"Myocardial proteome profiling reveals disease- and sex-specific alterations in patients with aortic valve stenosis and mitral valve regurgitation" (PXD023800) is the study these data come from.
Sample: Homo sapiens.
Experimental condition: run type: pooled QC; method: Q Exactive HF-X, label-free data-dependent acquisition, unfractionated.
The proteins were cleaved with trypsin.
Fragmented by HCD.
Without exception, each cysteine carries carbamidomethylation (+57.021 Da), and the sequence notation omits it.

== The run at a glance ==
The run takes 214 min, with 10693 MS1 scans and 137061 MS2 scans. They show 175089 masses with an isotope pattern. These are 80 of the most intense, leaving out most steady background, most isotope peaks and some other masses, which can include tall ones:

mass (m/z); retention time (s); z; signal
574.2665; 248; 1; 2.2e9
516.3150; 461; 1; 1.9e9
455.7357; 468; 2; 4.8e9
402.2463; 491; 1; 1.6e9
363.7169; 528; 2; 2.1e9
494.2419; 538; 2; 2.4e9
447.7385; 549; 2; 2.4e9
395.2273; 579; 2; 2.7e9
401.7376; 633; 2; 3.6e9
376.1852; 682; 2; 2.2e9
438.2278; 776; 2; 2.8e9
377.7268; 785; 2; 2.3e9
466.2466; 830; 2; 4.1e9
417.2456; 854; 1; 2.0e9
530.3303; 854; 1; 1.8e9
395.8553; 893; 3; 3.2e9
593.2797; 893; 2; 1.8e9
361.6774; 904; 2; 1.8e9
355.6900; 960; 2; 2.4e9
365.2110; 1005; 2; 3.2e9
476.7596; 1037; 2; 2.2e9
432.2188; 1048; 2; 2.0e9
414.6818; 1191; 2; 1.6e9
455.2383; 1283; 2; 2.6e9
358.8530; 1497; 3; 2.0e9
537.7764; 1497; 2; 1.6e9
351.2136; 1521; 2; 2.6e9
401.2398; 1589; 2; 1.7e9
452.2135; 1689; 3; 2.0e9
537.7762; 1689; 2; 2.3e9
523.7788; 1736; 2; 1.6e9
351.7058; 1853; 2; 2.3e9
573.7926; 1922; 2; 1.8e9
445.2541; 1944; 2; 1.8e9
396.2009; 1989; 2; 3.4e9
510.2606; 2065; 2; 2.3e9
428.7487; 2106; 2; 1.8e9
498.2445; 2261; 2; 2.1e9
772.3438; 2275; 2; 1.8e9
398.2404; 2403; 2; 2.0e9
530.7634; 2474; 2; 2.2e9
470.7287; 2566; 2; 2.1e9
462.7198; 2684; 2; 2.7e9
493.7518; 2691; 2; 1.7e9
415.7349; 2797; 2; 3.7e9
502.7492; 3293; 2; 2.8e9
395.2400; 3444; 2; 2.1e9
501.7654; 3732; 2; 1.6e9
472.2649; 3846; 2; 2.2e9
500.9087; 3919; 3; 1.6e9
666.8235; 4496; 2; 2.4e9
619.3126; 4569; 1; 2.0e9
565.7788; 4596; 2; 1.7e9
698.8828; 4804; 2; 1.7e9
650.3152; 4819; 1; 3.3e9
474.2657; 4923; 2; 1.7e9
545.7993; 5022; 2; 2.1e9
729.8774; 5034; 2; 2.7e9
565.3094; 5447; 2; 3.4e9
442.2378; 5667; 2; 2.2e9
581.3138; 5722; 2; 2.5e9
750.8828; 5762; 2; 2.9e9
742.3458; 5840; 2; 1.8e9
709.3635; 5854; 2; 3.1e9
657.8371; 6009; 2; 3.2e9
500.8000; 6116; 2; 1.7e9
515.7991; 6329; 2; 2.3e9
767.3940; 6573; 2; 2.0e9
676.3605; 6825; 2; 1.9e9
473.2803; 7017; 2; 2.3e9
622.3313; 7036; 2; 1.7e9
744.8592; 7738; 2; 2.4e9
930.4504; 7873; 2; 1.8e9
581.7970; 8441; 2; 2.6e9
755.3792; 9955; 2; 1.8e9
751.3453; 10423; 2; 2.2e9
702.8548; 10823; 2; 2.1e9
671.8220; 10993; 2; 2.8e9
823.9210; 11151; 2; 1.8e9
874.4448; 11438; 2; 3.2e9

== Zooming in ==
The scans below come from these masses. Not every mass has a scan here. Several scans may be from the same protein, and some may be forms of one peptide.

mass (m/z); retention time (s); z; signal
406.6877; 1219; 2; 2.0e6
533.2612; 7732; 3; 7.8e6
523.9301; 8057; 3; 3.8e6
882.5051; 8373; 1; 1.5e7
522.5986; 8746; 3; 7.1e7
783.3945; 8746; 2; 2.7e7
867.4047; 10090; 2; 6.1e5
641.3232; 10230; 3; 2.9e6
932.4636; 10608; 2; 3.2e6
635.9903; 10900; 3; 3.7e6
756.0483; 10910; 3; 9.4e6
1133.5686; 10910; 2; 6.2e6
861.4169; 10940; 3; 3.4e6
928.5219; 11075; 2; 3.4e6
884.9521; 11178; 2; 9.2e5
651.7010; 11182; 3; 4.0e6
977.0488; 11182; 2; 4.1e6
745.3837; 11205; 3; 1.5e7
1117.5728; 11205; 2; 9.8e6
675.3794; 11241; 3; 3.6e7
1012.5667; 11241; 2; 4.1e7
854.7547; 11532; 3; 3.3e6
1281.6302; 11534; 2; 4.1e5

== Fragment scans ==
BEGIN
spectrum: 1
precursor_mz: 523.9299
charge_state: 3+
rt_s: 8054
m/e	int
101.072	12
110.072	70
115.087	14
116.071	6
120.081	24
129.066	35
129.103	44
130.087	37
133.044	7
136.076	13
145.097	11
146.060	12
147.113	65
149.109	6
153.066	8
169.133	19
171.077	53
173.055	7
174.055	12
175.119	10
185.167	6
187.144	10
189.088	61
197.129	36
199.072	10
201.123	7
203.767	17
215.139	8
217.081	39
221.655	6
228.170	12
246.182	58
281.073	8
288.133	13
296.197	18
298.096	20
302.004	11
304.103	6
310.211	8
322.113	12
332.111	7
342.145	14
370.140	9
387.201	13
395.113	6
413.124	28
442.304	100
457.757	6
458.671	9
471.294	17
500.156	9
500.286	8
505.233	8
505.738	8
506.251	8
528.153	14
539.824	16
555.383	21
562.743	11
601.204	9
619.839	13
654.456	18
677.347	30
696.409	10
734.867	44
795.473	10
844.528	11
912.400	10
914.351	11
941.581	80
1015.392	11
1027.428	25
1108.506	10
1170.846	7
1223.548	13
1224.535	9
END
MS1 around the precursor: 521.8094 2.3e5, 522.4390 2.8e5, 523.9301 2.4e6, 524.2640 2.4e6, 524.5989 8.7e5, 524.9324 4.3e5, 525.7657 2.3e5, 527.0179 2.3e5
Fragment matches: 110.072: imm H, 129.103: y1-H2O, 130.087: y1-NH3, 133.044: imm C(cam), 147.113: y1, 169.133: int PV-CO, 189.088: a2, 197.129: int PV, 199.072: b2-H2O, 217.081: b2, 221.655: y4 2+, 228.170: y2-H2O, 246.182: y2, 288.133: int PW[Trp->Kynurenin], 296.197: int PVV, 298.096: int CH, 310.211: int VLP, 332.111: b3, 387.201: int PW[Trp->Kynurenin]V, 413.124: int DCH, 442.304: y4, 458.671: b7 2+, 471.294: y8 2+, 500.286: int PW[Trp->Kynurenin]VL, 528.153: int DDCH, 539.824: y9 2+, 555.383: y5, 619.839: y10 2+, 654.456: y6, 677.347: y11 2+, 696.409: int PW[Trp->Kynurenin]VLPV, 734.867: y12 2+, 844.528: y7, 941.581: y8, 1015.392: b8
Best match: TDDCHPW[Trp->Kynurenin]VLPVVK - highly likely, 90%
Source protein: Aspartate aminotransferase, cytoplasmic (GOT1, P17174)

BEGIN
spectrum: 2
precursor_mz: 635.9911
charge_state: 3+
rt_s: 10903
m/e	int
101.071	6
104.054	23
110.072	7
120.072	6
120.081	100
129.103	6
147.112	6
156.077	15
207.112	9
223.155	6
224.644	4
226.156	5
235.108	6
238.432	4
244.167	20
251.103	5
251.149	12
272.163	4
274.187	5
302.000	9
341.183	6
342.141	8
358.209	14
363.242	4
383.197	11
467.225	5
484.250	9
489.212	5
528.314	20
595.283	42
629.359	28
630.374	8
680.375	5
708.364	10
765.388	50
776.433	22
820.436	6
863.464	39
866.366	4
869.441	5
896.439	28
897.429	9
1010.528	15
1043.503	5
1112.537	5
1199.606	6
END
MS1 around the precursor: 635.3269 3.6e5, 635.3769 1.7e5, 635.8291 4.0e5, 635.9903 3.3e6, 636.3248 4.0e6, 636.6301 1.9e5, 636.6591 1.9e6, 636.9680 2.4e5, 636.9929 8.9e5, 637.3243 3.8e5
Fragment matches: 101.071: imm Q, 104.054: imm M, 110.072: imm H, 120.081: imm F, 129.103: y1-H2O, 147.112: y1, 207.112: int FS-CO, 223.155: a2, 226.156: y2-H2O, 235.108: int FS, 244.167: y2, 251.149: b2, 341.183: y3-NH3, 358.209: y3, 383.197: b7 2+, 467.225: b4, 528.314: y5, 595.283: b5, 629.359: y6, 680.375: a6, 708.364: b6, 765.388: b7, 776.433: y7, 863.464: y8, 896.439: b8, 1010.528: y9, 1043.503: b9
Best match: HITDQIGMFSFTGLNPK - almost certain, 99%
Source protein: Aspartate aminotransferase, cytoplasmic (GOT1, P17174)

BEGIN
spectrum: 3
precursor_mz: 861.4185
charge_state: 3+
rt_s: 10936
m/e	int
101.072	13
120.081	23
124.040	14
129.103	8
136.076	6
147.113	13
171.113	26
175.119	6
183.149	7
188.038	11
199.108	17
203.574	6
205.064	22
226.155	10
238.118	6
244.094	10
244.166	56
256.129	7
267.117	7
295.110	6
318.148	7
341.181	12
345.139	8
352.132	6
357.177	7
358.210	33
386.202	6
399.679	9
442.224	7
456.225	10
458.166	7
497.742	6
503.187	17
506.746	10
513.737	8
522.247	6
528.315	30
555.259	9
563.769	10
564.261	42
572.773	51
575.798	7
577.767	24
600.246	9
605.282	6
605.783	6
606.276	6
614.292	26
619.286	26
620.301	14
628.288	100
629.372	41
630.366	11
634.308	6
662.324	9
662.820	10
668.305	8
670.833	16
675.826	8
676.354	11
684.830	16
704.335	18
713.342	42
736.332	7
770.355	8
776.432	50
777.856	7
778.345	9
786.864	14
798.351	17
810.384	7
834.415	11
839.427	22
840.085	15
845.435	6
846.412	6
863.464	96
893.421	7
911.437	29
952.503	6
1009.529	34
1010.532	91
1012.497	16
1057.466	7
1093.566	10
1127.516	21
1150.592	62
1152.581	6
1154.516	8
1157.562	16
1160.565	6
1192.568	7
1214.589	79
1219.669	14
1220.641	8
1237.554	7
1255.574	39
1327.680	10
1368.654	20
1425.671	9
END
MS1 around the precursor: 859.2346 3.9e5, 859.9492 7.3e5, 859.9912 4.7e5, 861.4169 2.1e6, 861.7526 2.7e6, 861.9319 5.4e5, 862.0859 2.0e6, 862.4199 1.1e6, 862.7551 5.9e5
Against scan 2, the neutral mass is about 676.28 Da heavier. Recurring here: that scan's y1, y2, y3, y5, y7, y8 and y9.
Fragment matches: 101.072: imm Q, 120.081: imm F, 129.103: y1-H2O, 147.113: y1, 171.113: a2, 199.108: b2, 205.064: int GM[Oxidation], 226.155: y2-H2O, 238.118: b3-H2O, 244.094: int DQ, 244.166: y2, 256.129: b3, 267.117: int M[Oxidation]F-CO, 295.110: int M[Oxidation]F, 318.148: int IGM[Oxidation], 341.181: y3-NH3, 345.139: int TDQ, 352.132: int GM[Oxidation]F, 357.177: b4, 358.210: y3, 386.202: int TGLN, 399.679: b7 2+, 456.225: b8 2+, 497.742: b9-H2O 2+, 506.746: b9 2+, 528.315: y5, 555.259: b10-H2O 2+, 564.261: b10 2+, 619.286: b11-H2O 2+, 628.288: b11 2+, 675.826: b12-H2O 2+, 684.830: b12 2+, 704.335: b13-H2O 2+, 713.342: b13 2+, 770.355: a7, 776.432: y7, 777.856: b14-H2O 2+, 778.345: b14-NH3 2+, 786.864: b14 2+, 798.351: b7, 840.085: precursor-CH4SO 3+, 863.464: y8, 893.421: b8-H2O, 911.437: b8, 1010.532: y9, 1012.497: b9, 1093.566: y10-CH4SO, 1127.516: b10, 1150.592: y11-CH4SO, 1157.562: y10, 1192.568: y21 2+, 1214.589: y11, 1237.554: b11-H2O, 1255.574: b11, 1327.680: y12, 1368.654: b12, 1425.671: b13
Best match: TPGTW[Trp->Kynurenin]NHITDQIGM[Oxidation]FSFTGLNPK - highly likely, 85%
Source protein: Aspartate aminotransferase, cytoplasmic (GOT1, P17174)

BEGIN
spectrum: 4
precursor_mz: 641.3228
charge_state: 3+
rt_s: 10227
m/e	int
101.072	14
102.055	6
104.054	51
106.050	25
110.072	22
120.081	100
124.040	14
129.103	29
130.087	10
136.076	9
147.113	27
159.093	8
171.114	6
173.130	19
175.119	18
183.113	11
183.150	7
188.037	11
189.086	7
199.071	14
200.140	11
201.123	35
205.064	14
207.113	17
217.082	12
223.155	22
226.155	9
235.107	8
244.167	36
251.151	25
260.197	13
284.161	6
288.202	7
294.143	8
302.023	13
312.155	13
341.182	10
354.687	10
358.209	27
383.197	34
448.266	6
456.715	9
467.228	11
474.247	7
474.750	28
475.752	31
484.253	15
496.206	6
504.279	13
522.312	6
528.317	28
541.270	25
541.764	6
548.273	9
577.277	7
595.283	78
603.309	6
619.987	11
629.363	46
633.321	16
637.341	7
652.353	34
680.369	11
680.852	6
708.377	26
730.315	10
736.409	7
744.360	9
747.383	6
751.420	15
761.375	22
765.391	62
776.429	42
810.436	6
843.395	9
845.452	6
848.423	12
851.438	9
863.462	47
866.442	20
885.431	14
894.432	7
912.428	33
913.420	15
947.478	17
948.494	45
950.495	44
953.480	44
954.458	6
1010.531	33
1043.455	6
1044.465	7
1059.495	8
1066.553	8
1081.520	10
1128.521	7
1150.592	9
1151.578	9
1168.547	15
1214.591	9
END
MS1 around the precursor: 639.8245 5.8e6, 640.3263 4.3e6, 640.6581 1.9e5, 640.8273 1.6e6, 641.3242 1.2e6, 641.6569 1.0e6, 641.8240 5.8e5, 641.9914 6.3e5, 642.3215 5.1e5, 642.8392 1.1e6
Compared with scan 2, the neutral mass is about 16.00 Da heavier. The peaks in common include scan 2's y1, y2, y3, y5, y6, y7, y8 and y9. Shifted by that mass: scan 2's b8 to 912.428, b9 to 1059.495.
Fragment matches: 101.072: imm Q, 104.054: imm M, 110.072: imm H, 120.081: imm F, 129.103: y1-H2O, 130.087: y1-NH3, 147.113: y1, 171.114: int IG, 189.086: int TD-CO, 199.071: int TD-H2O, 205.064: int GM[Oxidation], 207.113: int FS-CO, 217.082: int TD, 223.155: a2, 226.155: y2-H2O, 235.107: int FS, 244.167: y2, 251.151: b2, 341.182: y3-NH3, 354.687: b6 2+, 358.209: y3, 383.197: b7 2+, 456.715: b8 2+, 467.228: b4, 528.317: y5, 577.277: b5-H2O, 595.283: b5, 619.987: precursor-CH4SO 3+, 629.363: y6, 708.377: b6, 747.383: b7-H2O, 765.391: b7, 776.429: y7, 845.452: y8-H2O, 848.423: b8-CH4SO, 863.462: y8, 912.428: b8, 1010.531: y9, 1059.495: b9, 1128.521: b10-H2O, 1150.592: y11-CH4SO, 1214.591: y11
Best match: HITDQIGM[Oxidation]FSFTGLNPK - almost certain, 99%
Source protein: Aspartate aminotransferase, cytoplasmic (GOT1, P17174)

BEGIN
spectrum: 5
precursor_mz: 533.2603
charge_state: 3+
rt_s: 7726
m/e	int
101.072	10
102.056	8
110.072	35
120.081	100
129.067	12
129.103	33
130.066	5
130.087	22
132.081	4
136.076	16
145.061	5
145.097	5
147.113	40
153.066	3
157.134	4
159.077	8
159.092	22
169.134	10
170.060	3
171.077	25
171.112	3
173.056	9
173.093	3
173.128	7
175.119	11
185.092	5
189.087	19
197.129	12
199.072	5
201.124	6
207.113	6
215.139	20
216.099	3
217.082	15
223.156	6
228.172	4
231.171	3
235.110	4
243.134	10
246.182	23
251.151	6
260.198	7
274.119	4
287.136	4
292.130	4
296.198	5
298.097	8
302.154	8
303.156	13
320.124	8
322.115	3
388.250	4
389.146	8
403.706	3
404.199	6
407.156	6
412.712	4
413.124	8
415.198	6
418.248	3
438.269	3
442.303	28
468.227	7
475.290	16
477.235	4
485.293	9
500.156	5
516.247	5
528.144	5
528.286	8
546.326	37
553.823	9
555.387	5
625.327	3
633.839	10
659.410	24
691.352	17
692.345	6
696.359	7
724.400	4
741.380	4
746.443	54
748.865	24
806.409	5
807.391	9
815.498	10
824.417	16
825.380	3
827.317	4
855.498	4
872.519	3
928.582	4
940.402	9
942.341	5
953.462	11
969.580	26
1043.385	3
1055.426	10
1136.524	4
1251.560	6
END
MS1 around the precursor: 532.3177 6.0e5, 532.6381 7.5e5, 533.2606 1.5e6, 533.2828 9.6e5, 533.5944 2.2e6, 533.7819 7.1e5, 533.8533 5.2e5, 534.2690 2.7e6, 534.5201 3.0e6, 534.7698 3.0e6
Against scan 1, this peptide measures about 27.99 Da heavier. Recurring here: scan 1's b2, y1, y2, y4 and y5. Shifted by that mass, divided by the ion's charge: that scan's b8 to 1043.385, y7 to 872.519, y8 to 969.580, y8 2+ to 485.293, y9 2+ to 553.823.
Fragment matches: 110.072: imm H, 129.103: y1-H2O, 130.087: y1-NH3, 147.113: y1, 159.092: imm W, 173.128: y3 2+, 189.087: a2, 199.072: b2-H2O, 217.082: b2, 228.172: y2-H2O, 246.182: y2, 296.198: int PVV, 413.124: int DCH, 415.198: int PW[Dioxidation]V, 442.303: y4, 485.293: y8 2+, 528.286: int PW[Dioxidation]VL, 553.823: y9 2+, 555.387: y5, 625.327: y10-NH3 2+, 633.839: y10 2+, 691.352: y11 2+, 724.400: int PW[Dioxidation]VLPV, 748.865: y12 2+, 855.498: y7-NH3, 872.519: y7, 969.580: y8, 1043.385: b8
Best match: TDDCHPW[Dioxidation]VLPVVK - highly likely, 90%
Source protein: Aspartate aminotransferase, cytoplasmic (GOT1, P17174)

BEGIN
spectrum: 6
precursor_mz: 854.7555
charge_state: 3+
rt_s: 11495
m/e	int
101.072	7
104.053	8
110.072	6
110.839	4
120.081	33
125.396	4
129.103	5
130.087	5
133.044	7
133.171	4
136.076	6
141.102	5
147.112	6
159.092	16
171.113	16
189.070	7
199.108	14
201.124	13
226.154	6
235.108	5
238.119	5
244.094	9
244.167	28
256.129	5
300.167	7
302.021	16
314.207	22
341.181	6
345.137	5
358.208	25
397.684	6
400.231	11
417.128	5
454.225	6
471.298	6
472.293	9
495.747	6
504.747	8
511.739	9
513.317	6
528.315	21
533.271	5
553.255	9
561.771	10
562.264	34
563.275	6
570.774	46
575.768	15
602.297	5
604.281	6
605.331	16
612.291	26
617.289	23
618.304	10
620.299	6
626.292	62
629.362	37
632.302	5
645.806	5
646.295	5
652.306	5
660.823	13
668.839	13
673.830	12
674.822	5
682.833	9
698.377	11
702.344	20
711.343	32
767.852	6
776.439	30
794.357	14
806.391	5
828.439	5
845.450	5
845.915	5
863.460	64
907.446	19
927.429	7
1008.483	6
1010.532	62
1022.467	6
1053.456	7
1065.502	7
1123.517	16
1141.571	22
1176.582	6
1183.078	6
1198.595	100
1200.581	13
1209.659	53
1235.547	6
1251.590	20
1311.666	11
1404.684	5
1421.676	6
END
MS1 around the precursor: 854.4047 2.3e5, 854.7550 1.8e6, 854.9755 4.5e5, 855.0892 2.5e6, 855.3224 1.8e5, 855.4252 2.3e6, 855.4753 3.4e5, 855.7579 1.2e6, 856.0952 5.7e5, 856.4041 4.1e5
Compared with scan 2, this peptide measures about 656.29 Da heavier. Recurring here: scan 2's y1, y2, y3, y5, y6, y7, y8 and y9. Shifted by that mass, divided by the ion's charge: scan 2's b2 to 907.446 (b8 here), b4 to 1123.517 (b10 here), b5 to 1251.590 (b11 here), b7 to 1421.676 (b13 here), b7 2+ to 711.343 (b13 2+ here).
Fragment matches: 101.072: imm Q, 104.053: imm M, 110.072: imm H, 120.081: imm F, 129.103: y1-H2O, 130.087: y1-NH3, 147.112: y1, 159.092: imm W, 171.113: a2, 189.070: int GM, 199.108: b2, 226.154: y2-H2O, 235.108: int FS, 238.119: b3-H2O, 244.094: int DQ, 244.167: y2, 256.129: b3, 341.181: y3-NH3, 358.208: y3, 397.684: b7 2+, 454.225: b8 2+, 471.298: y4, 495.747: b9-H2O 2+, 504.747: b9 2+, 528.315: y5, 553.255: b10-H2O 2+, 562.264: b10 2+, 617.289: b11-H2O 2+, 626.292: b11 2+, 629.362: y6, 673.830: b12-H2O 2+, 682.833: b12 2+, 702.344: b13-H2O 2+, 711.343: b13 2+, 767.852: b14-H2O 2+, 776.439: y7, 794.357: b7, 845.450: y8-H2O, 863.460: y8, 907.446: b8, 1008.483: b9, 1010.532: y9, 1123.517: b10, 1141.571: y10, 1198.595: y11, 1251.590: b11, 1311.666: y12, 1421.676: b13
Best match: TPGTWNHITDQIGMFSFTGLNPK - almost certain, 99%
Source protein: Aspartate aminotransferase, cytoplasmic (GOT1, P17174)

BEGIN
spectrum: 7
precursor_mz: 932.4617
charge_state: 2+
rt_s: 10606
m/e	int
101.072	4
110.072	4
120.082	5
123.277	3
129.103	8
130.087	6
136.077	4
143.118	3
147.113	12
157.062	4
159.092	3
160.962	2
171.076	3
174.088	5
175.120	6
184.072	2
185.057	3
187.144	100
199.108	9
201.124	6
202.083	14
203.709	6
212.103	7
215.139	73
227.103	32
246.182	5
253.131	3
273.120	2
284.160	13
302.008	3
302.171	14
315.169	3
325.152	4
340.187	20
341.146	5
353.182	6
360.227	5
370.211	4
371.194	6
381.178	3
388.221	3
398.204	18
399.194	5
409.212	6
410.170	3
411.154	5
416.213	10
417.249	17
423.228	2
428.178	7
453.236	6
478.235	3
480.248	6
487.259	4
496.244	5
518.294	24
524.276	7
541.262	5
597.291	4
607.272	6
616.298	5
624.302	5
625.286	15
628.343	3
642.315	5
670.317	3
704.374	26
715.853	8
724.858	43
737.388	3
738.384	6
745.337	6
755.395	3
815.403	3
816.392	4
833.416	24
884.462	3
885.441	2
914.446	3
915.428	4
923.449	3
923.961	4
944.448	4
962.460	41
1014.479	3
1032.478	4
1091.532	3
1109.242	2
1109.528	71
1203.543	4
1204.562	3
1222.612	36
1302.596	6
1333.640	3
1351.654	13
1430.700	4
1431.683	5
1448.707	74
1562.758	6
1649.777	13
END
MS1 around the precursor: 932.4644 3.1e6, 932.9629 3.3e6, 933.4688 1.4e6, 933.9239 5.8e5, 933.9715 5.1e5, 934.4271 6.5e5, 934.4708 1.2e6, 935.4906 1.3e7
Fragment matches: 120.082: imm F, 129.103: y1-H2O, 130.087: y1-NH3, 147.113: y1, 159.092: imm W, 174.088: int SN-CO, 184.072: int SN-H2O, 187.144: a2, 199.108: int PE-CO, 201.124: int LS, 202.083: int SN, 212.103: int NP, 215.139: b2, 227.103: int PE, 246.182: y2, 273.120: int TGN, 284.160: b3-H2O, 302.171: b3, 315.169: int LSN, 340.187: int PEL, 341.146: int NPE, 360.227: y3, 388.221: a4, 398.204: b4-H2O, 416.213: b4, 417.249: y4, 428.178: int SNPE, 487.259: int PELF, 496.244: b5-NH3, 518.294: y5, 616.298: int PELFE, 624.302: b6-H2O, 625.286: b6-NH3, 642.315: b6, 704.374: y6, 715.853: y12-H2O 2+, 724.858: y12 2+, 737.388: b7-H2O, 745.337: int PELFEE, 755.395: b7, 815.403: y7-H2O, 816.392: y7-NH3, 833.416: y7, 885.441: b8-NH3, 923.449: precursor-H2O 2+, 944.448: y8-H2O, 962.460: y8, 1014.479: b9-NH3, 1109.528: y9, 1222.612: y10, 1333.640: y11-H2O, 1351.654: y11, 1430.700: y12-H2O, 1431.683: y12-NH3, 1448.707: y12, 1562.758: y13, 1649.777: y14
Best match: TLSNPELFEEWTGNVK - almost certain, 99%
Source protein: Aspartate aminotransferase, cytoplasmic (GOT1, P17174)

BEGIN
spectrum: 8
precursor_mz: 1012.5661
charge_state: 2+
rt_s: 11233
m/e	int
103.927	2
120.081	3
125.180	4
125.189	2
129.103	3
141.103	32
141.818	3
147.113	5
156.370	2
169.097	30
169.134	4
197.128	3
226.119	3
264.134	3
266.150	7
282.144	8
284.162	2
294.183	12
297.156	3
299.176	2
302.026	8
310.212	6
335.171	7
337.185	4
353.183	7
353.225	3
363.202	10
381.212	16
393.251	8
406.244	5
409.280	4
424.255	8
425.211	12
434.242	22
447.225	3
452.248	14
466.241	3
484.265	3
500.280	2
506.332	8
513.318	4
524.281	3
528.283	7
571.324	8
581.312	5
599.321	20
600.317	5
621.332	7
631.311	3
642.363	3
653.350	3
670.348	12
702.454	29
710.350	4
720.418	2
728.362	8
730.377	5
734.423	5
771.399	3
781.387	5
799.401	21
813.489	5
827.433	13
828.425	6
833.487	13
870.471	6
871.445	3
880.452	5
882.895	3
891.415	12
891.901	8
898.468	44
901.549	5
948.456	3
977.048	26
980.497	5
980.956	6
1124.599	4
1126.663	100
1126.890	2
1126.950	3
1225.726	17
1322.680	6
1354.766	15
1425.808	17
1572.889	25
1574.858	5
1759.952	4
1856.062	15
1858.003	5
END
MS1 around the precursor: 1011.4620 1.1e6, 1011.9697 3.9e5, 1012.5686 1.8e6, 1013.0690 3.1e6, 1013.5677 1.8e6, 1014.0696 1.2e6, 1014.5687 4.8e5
Fragment matches: 120.081: imm F, 129.103: y1-H2O, 141.103: a2, 147.113: y1, 169.097: b2, 169.134: int VP-CO, 197.128: int VP, 226.119: int PQ, 264.134: int PPS-H2O, 266.150: b3, 282.144: int PPS, 284.162: int PSV, 294.183: y2, 297.156: int PQA, 310.212: int PVL, 335.171: b4-H2O, 353.183: b4, 381.212: int PPSV, 393.251: y3, 409.280: int PVLV, 424.255: a5, 425.211: int PQAQ, 434.242: b5-H2O, 447.225: int VFAE, 452.248: b5, 506.332: y4, 528.283: int PPSVF, 571.324: a6, 581.312: b6-H2O, 599.321: b6, 621.332: int PQAQPV, 631.311: int PSVFAE, 642.363: a7, 670.348: b7, 702.454: y6, 771.399: a8, 781.387: b8-H2O, 799.401: b8, 813.489: y7-NH3, 870.471: a9, 880.452: b9-H2O, 898.468: b9, 901.549: y8, 977.048: y18 2+, 1126.663: y10, 1225.726: y11, 1322.680: b13, 1354.766: y12, 1425.808: y13, 1572.889: y14, 1856.062: y17
Best match: APPSVFAEVPQAQPVLVFK - almost certain, 99%
Source protein: Aspartate aminotransferase, cytoplasmic (GOT1, P17174)

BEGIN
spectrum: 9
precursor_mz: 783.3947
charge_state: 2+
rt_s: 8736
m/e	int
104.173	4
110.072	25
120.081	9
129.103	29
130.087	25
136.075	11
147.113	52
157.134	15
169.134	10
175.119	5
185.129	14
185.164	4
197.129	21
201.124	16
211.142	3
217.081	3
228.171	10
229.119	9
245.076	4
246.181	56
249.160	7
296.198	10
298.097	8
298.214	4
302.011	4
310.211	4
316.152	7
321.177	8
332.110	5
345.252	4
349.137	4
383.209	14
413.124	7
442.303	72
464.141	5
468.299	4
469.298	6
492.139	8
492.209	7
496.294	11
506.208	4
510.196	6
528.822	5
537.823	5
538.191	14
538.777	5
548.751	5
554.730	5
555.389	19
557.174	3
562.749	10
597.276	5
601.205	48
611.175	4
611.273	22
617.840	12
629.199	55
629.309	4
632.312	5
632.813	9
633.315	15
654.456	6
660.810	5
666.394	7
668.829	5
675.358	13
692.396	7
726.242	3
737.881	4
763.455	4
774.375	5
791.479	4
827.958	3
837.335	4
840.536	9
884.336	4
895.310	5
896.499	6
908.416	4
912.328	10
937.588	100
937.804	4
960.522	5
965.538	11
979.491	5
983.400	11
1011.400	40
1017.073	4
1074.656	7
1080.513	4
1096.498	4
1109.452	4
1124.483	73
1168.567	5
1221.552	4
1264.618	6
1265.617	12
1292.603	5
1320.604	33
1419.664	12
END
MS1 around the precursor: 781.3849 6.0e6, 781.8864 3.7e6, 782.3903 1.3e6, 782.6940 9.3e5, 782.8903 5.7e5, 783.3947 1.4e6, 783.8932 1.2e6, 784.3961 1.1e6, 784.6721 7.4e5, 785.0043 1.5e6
Against scan 1, the neutral mass is about 3.99 Da lighter. The peaks in common include that scan's b2, b3, y1, y2, y4, y5 and y6. Shifted by that mass, divided by the ion's charge: that scan's b8 to 1011.400, y7 to 840.536, y8 to 937.588, y8 2+ to 469.298, y9 2+ to 537.823.
Fragment matches: 110.072: imm H, 129.103: y1-H2O, 130.087: y1-NH3, 147.113: y1, 169.134: int PV-CO, 197.129: int PV, 211.142: int LP, 217.081: b2, 228.171: y2-H2O, 246.181: y2, 296.198: int PVV, 298.097: int CH, 310.211: int VLP, 332.110: b3, 345.252: y3, 383.209: int PWV, 413.124: int DCH, 442.303: y4, 469.298: y8 2+, 492.139: b4, 496.294: int PWVL, 506.208: b8 2+, 537.823: y9 2+, 555.389: y5, 562.749: b9 2+, 601.205: a5, 611.273: b10 2+, 617.840: y10 2+, 629.199: b5, 654.456: y6, 660.810: b11 2+, 675.358: y11 2+, 726.242: b6, 840.536: y7, 884.336: a7, 912.328: b7, 937.588: y8, 983.400: a8, 1011.400: b8, 1074.656: y9, 1124.483: b9, 1221.552: b10, 1292.603: a11, 1320.604: b11, 1419.664: b12
Best match: TDDCHPWVLPVVK - almost certain, 99%
Source protein: Aspartate aminotransferase, cytoplasmic (GOT1, P17174)

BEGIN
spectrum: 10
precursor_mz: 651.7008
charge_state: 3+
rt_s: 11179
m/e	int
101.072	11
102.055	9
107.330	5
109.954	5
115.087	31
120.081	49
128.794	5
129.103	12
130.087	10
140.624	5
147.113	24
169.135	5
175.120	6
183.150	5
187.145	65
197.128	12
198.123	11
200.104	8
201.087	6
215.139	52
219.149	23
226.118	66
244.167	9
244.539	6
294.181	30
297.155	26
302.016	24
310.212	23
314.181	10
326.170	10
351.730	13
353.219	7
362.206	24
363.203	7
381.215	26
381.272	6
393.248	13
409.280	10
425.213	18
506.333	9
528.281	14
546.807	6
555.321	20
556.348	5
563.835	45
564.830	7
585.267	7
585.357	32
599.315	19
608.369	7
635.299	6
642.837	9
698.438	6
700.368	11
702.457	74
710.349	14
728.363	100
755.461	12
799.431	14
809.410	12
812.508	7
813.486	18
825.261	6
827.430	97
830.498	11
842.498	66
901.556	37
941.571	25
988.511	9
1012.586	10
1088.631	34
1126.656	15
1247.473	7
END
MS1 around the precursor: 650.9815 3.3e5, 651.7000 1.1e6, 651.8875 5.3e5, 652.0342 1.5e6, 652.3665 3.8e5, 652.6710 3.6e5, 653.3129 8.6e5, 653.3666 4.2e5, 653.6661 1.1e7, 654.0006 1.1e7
Relative to scan 8, this peptide measures about 71.04 Da lighter. The peaks in common include scan 8's y1, y2, y3, y4, y6, y8 and y10. Moved by the same mass: scan 8's b5 to 381.215 (b4 here), b6 to 528.281 (b5 here), b7 to 599.315 (b6 here), b8 to 728.363 (b7 here), b9 to 827.430 (b8 here).
Fragment matches: 101.072: imm Q, 102.055: imm E, 120.081: imm F, 129.103: y1-H2O, 130.087: y1-NH3, 147.113: y1, 197.128: y3 2+, 198.123: int PQ-CO, 200.104: int QA, 201.087: int AE, 226.118: int PQ, 294.181: y2, 297.155: int PQA, 310.212: int PVL, 326.170: int EVP, 351.730: y6 2+, 353.219: a4, 363.203: b4-H2O, 381.215: b4, 393.248: y3, 409.280: int PVLV, 425.213: int PQAQ, 506.333: y4, 528.281: b5, 555.321: y10-NH3 2+, 556.348: int PVLVF, 563.835: y10 2+, 599.315: b6, 700.368: a7, 702.457: y6, 710.349: b7-H2O, 728.363: b7, 799.431: a8, 809.410: b8-H2O, 813.486: y7-NH3, 827.430: b8, 901.556: y8, 1012.586: y9-NH3, 1126.656: y10
Best match: PPSVFAEVPQAQPVLVFK - almost certain, 99%
Source protein: Aspartate aminotransferase, cytoplasmic (GOT1, P17174)

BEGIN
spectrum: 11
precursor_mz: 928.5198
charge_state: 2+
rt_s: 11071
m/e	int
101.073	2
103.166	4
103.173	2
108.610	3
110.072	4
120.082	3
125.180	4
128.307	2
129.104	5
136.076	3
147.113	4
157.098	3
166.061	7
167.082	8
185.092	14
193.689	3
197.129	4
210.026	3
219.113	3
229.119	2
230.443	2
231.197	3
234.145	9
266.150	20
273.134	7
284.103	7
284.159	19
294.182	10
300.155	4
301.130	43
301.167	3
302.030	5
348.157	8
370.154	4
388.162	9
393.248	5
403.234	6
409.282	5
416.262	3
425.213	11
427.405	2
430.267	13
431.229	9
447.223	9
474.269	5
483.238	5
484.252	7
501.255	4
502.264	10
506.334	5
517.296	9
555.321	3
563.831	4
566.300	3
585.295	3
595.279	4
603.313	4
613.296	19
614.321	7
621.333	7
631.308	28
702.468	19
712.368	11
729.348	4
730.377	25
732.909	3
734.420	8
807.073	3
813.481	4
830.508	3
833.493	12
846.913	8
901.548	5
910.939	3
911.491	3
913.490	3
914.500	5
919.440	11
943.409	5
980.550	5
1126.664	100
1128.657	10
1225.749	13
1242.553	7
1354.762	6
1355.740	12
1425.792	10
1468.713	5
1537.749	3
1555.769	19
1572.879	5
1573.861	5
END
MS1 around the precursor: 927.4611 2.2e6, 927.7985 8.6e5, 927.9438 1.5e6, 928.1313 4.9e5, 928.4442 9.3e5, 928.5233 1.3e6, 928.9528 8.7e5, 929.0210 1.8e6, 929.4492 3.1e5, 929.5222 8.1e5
Against scan 10, the neutral mass is about 97.06 Da lighter. Recurring here: that scan's y1, y2, y3, y4, y6, y8, y10 and y10 2+. Moved by the same mass: that scan's b4 to 284.159 (b3 here), b5 to 431.229 (b4 here), b6 to 502.264 (b5 here), b7 to 631.308 (b6 here), b8 to 730.377 (b7 here).
Fragment matches: 120.082: imm F, 129.104: y1-H2O, 147.113: y1, 157.098: a2, 167.082: b2-H2O, 185.092: b2, 197.129: int VP, 219.113: int FA, 229.119: int EV, 266.150: b3-H2O, 284.159: b3, 294.182: y2, 300.155: int AEV, 348.157: int FAE, 393.248: y3, 403.234: a4, 409.282: int PVLV, 425.213: int PQAQ, 431.229: b4, 447.223: int VFAE, 474.269: a5, 484.252: b5-H2O, 502.264: b5, 506.334: y4, 555.321: y10-NH3 2+, 563.831: y10 2+, 603.313: a6, 613.296: b6-H2O, 621.333: int PQAQPV, 631.308: b6, 702.468: y6, 712.368: b7-H2O, 730.377: b7, 813.481: y7-NH3, 830.508: y7, 901.548: y8, 1126.664: y10, 1225.749: y11, 1354.762: y12, 1425.792: y13, 1572.879: y14
Best match: PSVFAEVPQAQPVLVFK - almost certain, 99%
Source protein: Aspartate aminotransferase, cytoplasmic (GOT1, P17174)

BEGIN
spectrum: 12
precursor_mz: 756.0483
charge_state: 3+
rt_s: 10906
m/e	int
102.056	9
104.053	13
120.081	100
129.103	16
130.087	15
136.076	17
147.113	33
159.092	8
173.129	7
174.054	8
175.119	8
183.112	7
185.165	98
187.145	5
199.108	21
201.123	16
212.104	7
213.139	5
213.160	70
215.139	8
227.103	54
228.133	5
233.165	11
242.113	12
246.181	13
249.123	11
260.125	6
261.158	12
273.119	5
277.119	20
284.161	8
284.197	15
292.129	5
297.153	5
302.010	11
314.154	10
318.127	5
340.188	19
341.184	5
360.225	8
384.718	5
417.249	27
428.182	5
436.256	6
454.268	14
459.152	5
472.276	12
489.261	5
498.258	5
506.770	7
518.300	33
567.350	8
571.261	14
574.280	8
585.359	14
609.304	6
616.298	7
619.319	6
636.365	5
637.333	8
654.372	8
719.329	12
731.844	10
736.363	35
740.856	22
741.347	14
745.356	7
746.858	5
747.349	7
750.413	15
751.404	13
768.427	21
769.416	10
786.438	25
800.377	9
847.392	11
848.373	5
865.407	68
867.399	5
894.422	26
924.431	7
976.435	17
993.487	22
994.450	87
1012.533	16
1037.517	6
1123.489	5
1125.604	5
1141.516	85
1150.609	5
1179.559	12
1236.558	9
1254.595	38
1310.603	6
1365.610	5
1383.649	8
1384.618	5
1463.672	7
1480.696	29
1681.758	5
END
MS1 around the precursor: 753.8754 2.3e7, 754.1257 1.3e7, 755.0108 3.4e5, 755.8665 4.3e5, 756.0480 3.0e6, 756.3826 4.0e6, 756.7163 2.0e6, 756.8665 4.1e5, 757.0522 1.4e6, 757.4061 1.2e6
Compared with scan 7, the neutral mass is about 402.21 Da heavier. The peaks in common include that scan's y1, y2, y3, y4 and y5.
Fragment matches: 102.056: imm E, 120.081: imm F, 129.103: y1-H2O, 130.087: y1-NH3, 147.113: y1, 159.092: imm W, 173.129: int LS-CO, 183.112: int LS-H2O, 185.165: a2, 187.145: int TL-CO, 199.108: int PE-CO, 201.123: int LS, 212.104: int NP, 213.160: b2, 215.139: int TL, 227.103: int PE, 233.165: int LF-CO, 242.113: int AST-H2O, 246.181: y2, 249.123: int FE-CO, 260.125: int AST, 261.158: int LF, 273.119: int TGN, 277.119: int FE, 284.197: b3, 340.188: int PEL, 360.225: y3, 417.249: y4, 454.268: b5-H2O, 472.276: b5, 518.300: y5, 567.350: b6-H2O, 571.261: y9 2+, 585.359: b6, 616.298: int PELFE, 719.329: y6-NH3, 731.844: y12-H2O 2+, 736.363: y6, 740.856: y12 2+, 768.427: b8-H2O, 769.416: b8-NH3, 786.438: b8, 847.392: y7-H2O, 848.373: y7-NH3, 865.407: y7, 976.435: y8-H2O, 994.450: y8, 1012.533: b10, 1125.604: b11, 1141.516: y9, 1254.595: y10, 1383.649: y11, 1463.672: y12-NH3, 1480.696: y12, 1681.758: y14
Best match: IVASTLSNPELFEEW[Dioxidation]TGNVK - highly likely, 90%
Source protein: Aspartate aminotransferase, cytoplasmic (GOT1, P17174)

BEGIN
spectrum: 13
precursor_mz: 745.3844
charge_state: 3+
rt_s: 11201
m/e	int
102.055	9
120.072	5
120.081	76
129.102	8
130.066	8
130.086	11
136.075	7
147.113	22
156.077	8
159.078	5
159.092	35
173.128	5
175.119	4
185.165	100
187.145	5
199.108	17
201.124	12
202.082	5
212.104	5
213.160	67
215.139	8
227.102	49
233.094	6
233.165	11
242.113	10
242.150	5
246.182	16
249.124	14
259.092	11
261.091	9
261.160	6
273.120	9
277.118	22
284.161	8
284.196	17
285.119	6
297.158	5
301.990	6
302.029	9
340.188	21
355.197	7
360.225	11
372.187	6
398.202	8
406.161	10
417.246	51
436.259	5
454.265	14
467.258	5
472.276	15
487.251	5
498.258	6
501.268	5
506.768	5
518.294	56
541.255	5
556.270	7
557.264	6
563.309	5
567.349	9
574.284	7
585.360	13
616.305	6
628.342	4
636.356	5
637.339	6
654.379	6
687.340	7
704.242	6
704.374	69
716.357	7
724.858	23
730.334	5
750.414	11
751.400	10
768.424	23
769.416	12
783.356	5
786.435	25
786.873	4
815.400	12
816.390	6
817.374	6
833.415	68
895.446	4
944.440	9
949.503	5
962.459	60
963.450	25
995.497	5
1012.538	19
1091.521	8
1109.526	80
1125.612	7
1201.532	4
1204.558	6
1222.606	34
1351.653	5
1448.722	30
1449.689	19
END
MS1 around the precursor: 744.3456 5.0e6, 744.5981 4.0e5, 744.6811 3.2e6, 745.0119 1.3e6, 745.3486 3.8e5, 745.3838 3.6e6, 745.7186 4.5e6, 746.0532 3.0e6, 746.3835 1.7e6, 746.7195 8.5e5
Relative to scan 12, this peptide measures about 31.99 Da lighter. Shared peaks include that scan's b8, b10, b11, y1, y2, y3, y4 and y5. Moved by the same mass: that scan's y6 to 704.374, y7 to 833.415, y8 to 962.459, y9 to 1109.526, y10 to 1222.606.
Fragment matches: 102.055: imm E, 120.081: imm F, 129.102: y1-H2O, 130.086: y1-NH3, 147.113: y1, 159.078: int AS, 159.092: imm W, 173.128: int LS-CO, 185.165: a2, 187.145: int TL-CO, 199.108: int PE-CO, 201.124: int LS, 202.082: int SN, 212.104: int NP, 213.160: b2, 215.139: int TL, 227.102: int PE, 233.165: int LF-CO, 246.182: y2, 249.124: int FE-CO, 259.092: int EE, 261.160: int LF, 273.120: int TGN, 277.118: int FE, 284.196: b3, 340.188: int PEL, 360.225: y3, 372.187: int TGNV, 406.161: int FEE, 417.246: y4, 454.265: b5-H2O, 472.276: b5, 501.268: y5-NH3, 518.294: y5, 567.349: b6-H2O, 585.360: b6, 654.379: b7-H2O, 687.340: y6-NH3, 704.374: y6, 724.858: y12 2+, 768.424: b8-H2O, 769.416: b8-NH3, 786.435: b8, 815.400: y7-H2O, 816.390: y7-NH3, 833.415: y7, 944.440: y8-H2O, 962.459: y8, 995.497: b10-NH3, 1012.538: b10, 1091.521: y9-H2O, 1109.526: y9, 1125.612: b11, 1222.606: y10, 1351.653: y11
Best match: IVASTLSNPELFEEWTGNVK - almost certain, 99%
Source protein: Aspartate aminotransferase, cytoplasmic (GOT1, P17174)

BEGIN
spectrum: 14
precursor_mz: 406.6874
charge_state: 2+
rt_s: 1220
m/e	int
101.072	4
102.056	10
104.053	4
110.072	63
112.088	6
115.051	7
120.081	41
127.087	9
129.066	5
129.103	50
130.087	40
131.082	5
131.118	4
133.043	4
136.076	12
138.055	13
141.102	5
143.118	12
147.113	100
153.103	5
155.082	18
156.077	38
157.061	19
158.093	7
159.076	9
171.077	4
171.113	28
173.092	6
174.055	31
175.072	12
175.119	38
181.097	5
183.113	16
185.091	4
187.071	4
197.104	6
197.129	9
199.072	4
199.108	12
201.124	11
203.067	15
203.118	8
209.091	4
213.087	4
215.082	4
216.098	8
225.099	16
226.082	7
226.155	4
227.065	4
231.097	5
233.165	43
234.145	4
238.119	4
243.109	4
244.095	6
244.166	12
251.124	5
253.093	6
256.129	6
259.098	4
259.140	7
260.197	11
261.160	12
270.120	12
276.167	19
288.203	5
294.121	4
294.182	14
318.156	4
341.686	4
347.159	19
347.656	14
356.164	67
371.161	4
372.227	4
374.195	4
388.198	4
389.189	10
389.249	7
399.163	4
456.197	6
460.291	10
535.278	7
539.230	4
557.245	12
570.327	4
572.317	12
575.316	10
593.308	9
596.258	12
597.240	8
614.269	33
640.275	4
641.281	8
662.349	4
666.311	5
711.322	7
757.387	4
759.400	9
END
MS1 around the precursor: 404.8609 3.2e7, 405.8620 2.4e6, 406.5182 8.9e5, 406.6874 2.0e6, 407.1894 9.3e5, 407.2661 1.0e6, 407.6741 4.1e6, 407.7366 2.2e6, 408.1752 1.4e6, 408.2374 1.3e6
Fragment matches: 110.072: imm H, 156.077: y1, 171.113: a2, 181.097: b2-H2O, 199.108: b2, 238.119: b3-H2O, 253.093: y2-NH3, 256.129: b3, 270.120: y2, 347.159: y6-H2O 2+, 356.164: y6 2+, 456.197: y3, 557.245: y4, 596.258: y5-H2O, 597.240: y5-NH3, 614.269: y5, 640.275: b6-NH3, 711.322: y6
Best match: TPGTWNH - almost certain, 99%
Source protein: Aspartate aminotransferase, cytoplasmic (GOT1, P17174)

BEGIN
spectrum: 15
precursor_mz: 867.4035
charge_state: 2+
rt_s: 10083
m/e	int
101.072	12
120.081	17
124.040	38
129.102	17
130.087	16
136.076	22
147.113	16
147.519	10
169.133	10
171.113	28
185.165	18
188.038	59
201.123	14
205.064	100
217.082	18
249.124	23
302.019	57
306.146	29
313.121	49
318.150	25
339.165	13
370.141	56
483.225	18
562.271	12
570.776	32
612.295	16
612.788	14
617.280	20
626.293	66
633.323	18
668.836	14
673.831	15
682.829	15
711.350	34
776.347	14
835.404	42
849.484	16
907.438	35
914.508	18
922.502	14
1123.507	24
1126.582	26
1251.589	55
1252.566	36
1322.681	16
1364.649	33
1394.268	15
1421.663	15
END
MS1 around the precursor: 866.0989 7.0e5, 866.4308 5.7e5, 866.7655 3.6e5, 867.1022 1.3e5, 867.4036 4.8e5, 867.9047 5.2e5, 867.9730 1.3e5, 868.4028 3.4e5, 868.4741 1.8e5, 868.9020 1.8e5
Compared with scan 6, this peptide measures about 828.45 Da lighter. The peaks in common include scan 6's b8, b10, b10 2+, b11, b11 2+, b12 2+, b13 and b13 2+. Shifted by that mass: that scan's y10 to 313.121 (y2 here), y11 to 370.141 (y3 here), y12 to 483.225 (y4 here).
Fragment matches: 120.081: imm F, 171.113: a2, 205.064: int GM[Oxidation], 217.082: int TD, 249.124: y2-CH4SO, 313.121: y2, 339.165: b4-H2O, 370.141: y3, 483.225: y4, 562.271: b10 2+, 617.280: b11-H2O 2+, 626.293: b11 2+, 673.831: b12-H2O 2+, 682.829: b12 2+, 711.350: b13 2+, 776.347: b7-H2O, 835.404: precursor-CH4SO 2+, 907.438: b8, 1123.507: b10, 1251.589: b11, 1364.649: b12, 1421.663: b13
Best match: TPGTWNHITDQIGM[Oxidation]F - more likely than not, 70%
Source protein: Aspartate aminotransferase, cytoplasmic (GOT1, P17174), if the peptide is right

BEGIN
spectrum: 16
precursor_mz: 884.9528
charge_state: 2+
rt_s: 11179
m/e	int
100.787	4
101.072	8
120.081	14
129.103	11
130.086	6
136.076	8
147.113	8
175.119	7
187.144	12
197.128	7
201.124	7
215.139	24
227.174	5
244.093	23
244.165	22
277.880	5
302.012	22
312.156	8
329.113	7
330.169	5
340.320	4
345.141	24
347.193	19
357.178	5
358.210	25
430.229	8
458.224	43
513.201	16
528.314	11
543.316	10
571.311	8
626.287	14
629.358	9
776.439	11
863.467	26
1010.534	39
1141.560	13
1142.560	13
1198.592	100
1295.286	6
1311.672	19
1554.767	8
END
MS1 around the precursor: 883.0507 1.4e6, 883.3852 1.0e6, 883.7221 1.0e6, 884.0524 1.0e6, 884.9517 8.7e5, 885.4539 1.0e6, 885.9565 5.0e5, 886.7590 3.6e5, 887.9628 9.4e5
Compared with scan 2, this peptide measures about 137.06 Da lighter. Shared peaks include that scan's y1, y2, y3, y5, y6, y7, y8 and y9. Moved by the same mass: scan 2's b4 to 330.169 (b3 here), b5 to 458.224 (b4 here), b6 to 571.311 (b5 here).
Fragment matches: 101.072: imm Q, 120.081: imm F, 129.103: y1-H2O, 130.086: y1-NH3, 147.113: y1, 187.144: a2, 197.128: b2-H2O, 215.139: b2, 244.093: int DQ, 244.165: y2, 312.156: b3-H2O, 330.169: b3, 345.141: int TDQ, 357.178: int DQI, 358.210: y3, 430.229: a4, 458.224: b4, 528.314: y5, 543.316: a5, 571.311: b5, 629.358: y6, 776.439: y7, 863.467: y8, 1010.534: y9, 1141.560: y10, 1142.560: y10 13C, 1198.592: y11, 1311.672: y12, 1554.767: y14
Best match: ITDQIGMFSFTGLNPK - almost certain, 99%
Source protein: Aspartate aminotransferase, cytoplasmic (GOT1, P17174)

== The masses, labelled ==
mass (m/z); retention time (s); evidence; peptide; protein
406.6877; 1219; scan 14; TPGTWNH; GOT1
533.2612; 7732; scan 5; TDDCHPW[Dioxidation]VLPVVK; GOT1
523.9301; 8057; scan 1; TDDCHPW[Trp->Kynurenin]VLPVVK; GOT1
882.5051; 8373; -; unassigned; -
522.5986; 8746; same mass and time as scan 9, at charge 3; TDDCHPWVLPVVK; GOT1
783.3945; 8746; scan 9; TDDCHPWVLPVVK; GOT1
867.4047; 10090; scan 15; TPGTWNHITDQIGM[Oxidation]F (uncertain); GOT1, if the peptide is right
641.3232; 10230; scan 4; HITDQIGM[Oxidation]FSFTGLNPK; GOT1
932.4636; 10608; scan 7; TLSNPELFEEWTGNVK; GOT1
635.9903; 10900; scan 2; HITDQIGMFSFTGLNPK; GOT1
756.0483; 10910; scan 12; IVASTLSNPELFEEW[Dioxidation]TGNVK; GOT1
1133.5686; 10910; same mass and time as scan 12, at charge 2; IVASTLSNPELFEEW[Dioxidation]TGNVK; GOT1
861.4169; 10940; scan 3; TPGTW[Trp->Kynurenin]NHITDQIGM[Oxidation]FSFTGLNPK; GOT1
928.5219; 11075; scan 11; PSVFAEVPQAQPVLVFK; GOT1
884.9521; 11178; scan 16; ITDQIGMFSFTGLNPK; GOT1
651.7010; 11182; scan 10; PPSVFAEVPQAQPVLVFK; GOT1
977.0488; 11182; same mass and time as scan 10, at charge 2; PPSVFAEVPQAQPVLVFK; GOT1
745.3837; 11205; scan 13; IVASTLSNPELFEEWTGNVK; GOT1
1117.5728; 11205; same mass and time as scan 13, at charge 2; IVASTLSNPELFEEWTGNVK; GOT1
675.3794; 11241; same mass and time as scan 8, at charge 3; APPSVFAEVPQAQPVLVFK; GOT1
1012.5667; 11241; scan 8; APPSVFAEVPQAQPVLVFK; GOT1
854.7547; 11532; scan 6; TPGTWNHITDQIGMFSFTGLNPK; GOT1
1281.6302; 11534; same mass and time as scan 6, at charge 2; TPGTWNHITDQIGMFSFTGLNPK; GOT1

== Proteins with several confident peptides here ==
- Scans 1, 2, 3, 4, 5, 6, 7, 8, 9, 10, 11, 12, 13, 14 and 16: 10 peptides of Aspartate aminotransferase, cytoplasmic (GOT1, P17174). These scans cover residues 2-20, 43-55, 306-325 and 347-369 of its 413 residues. Scan 15 may belong here too.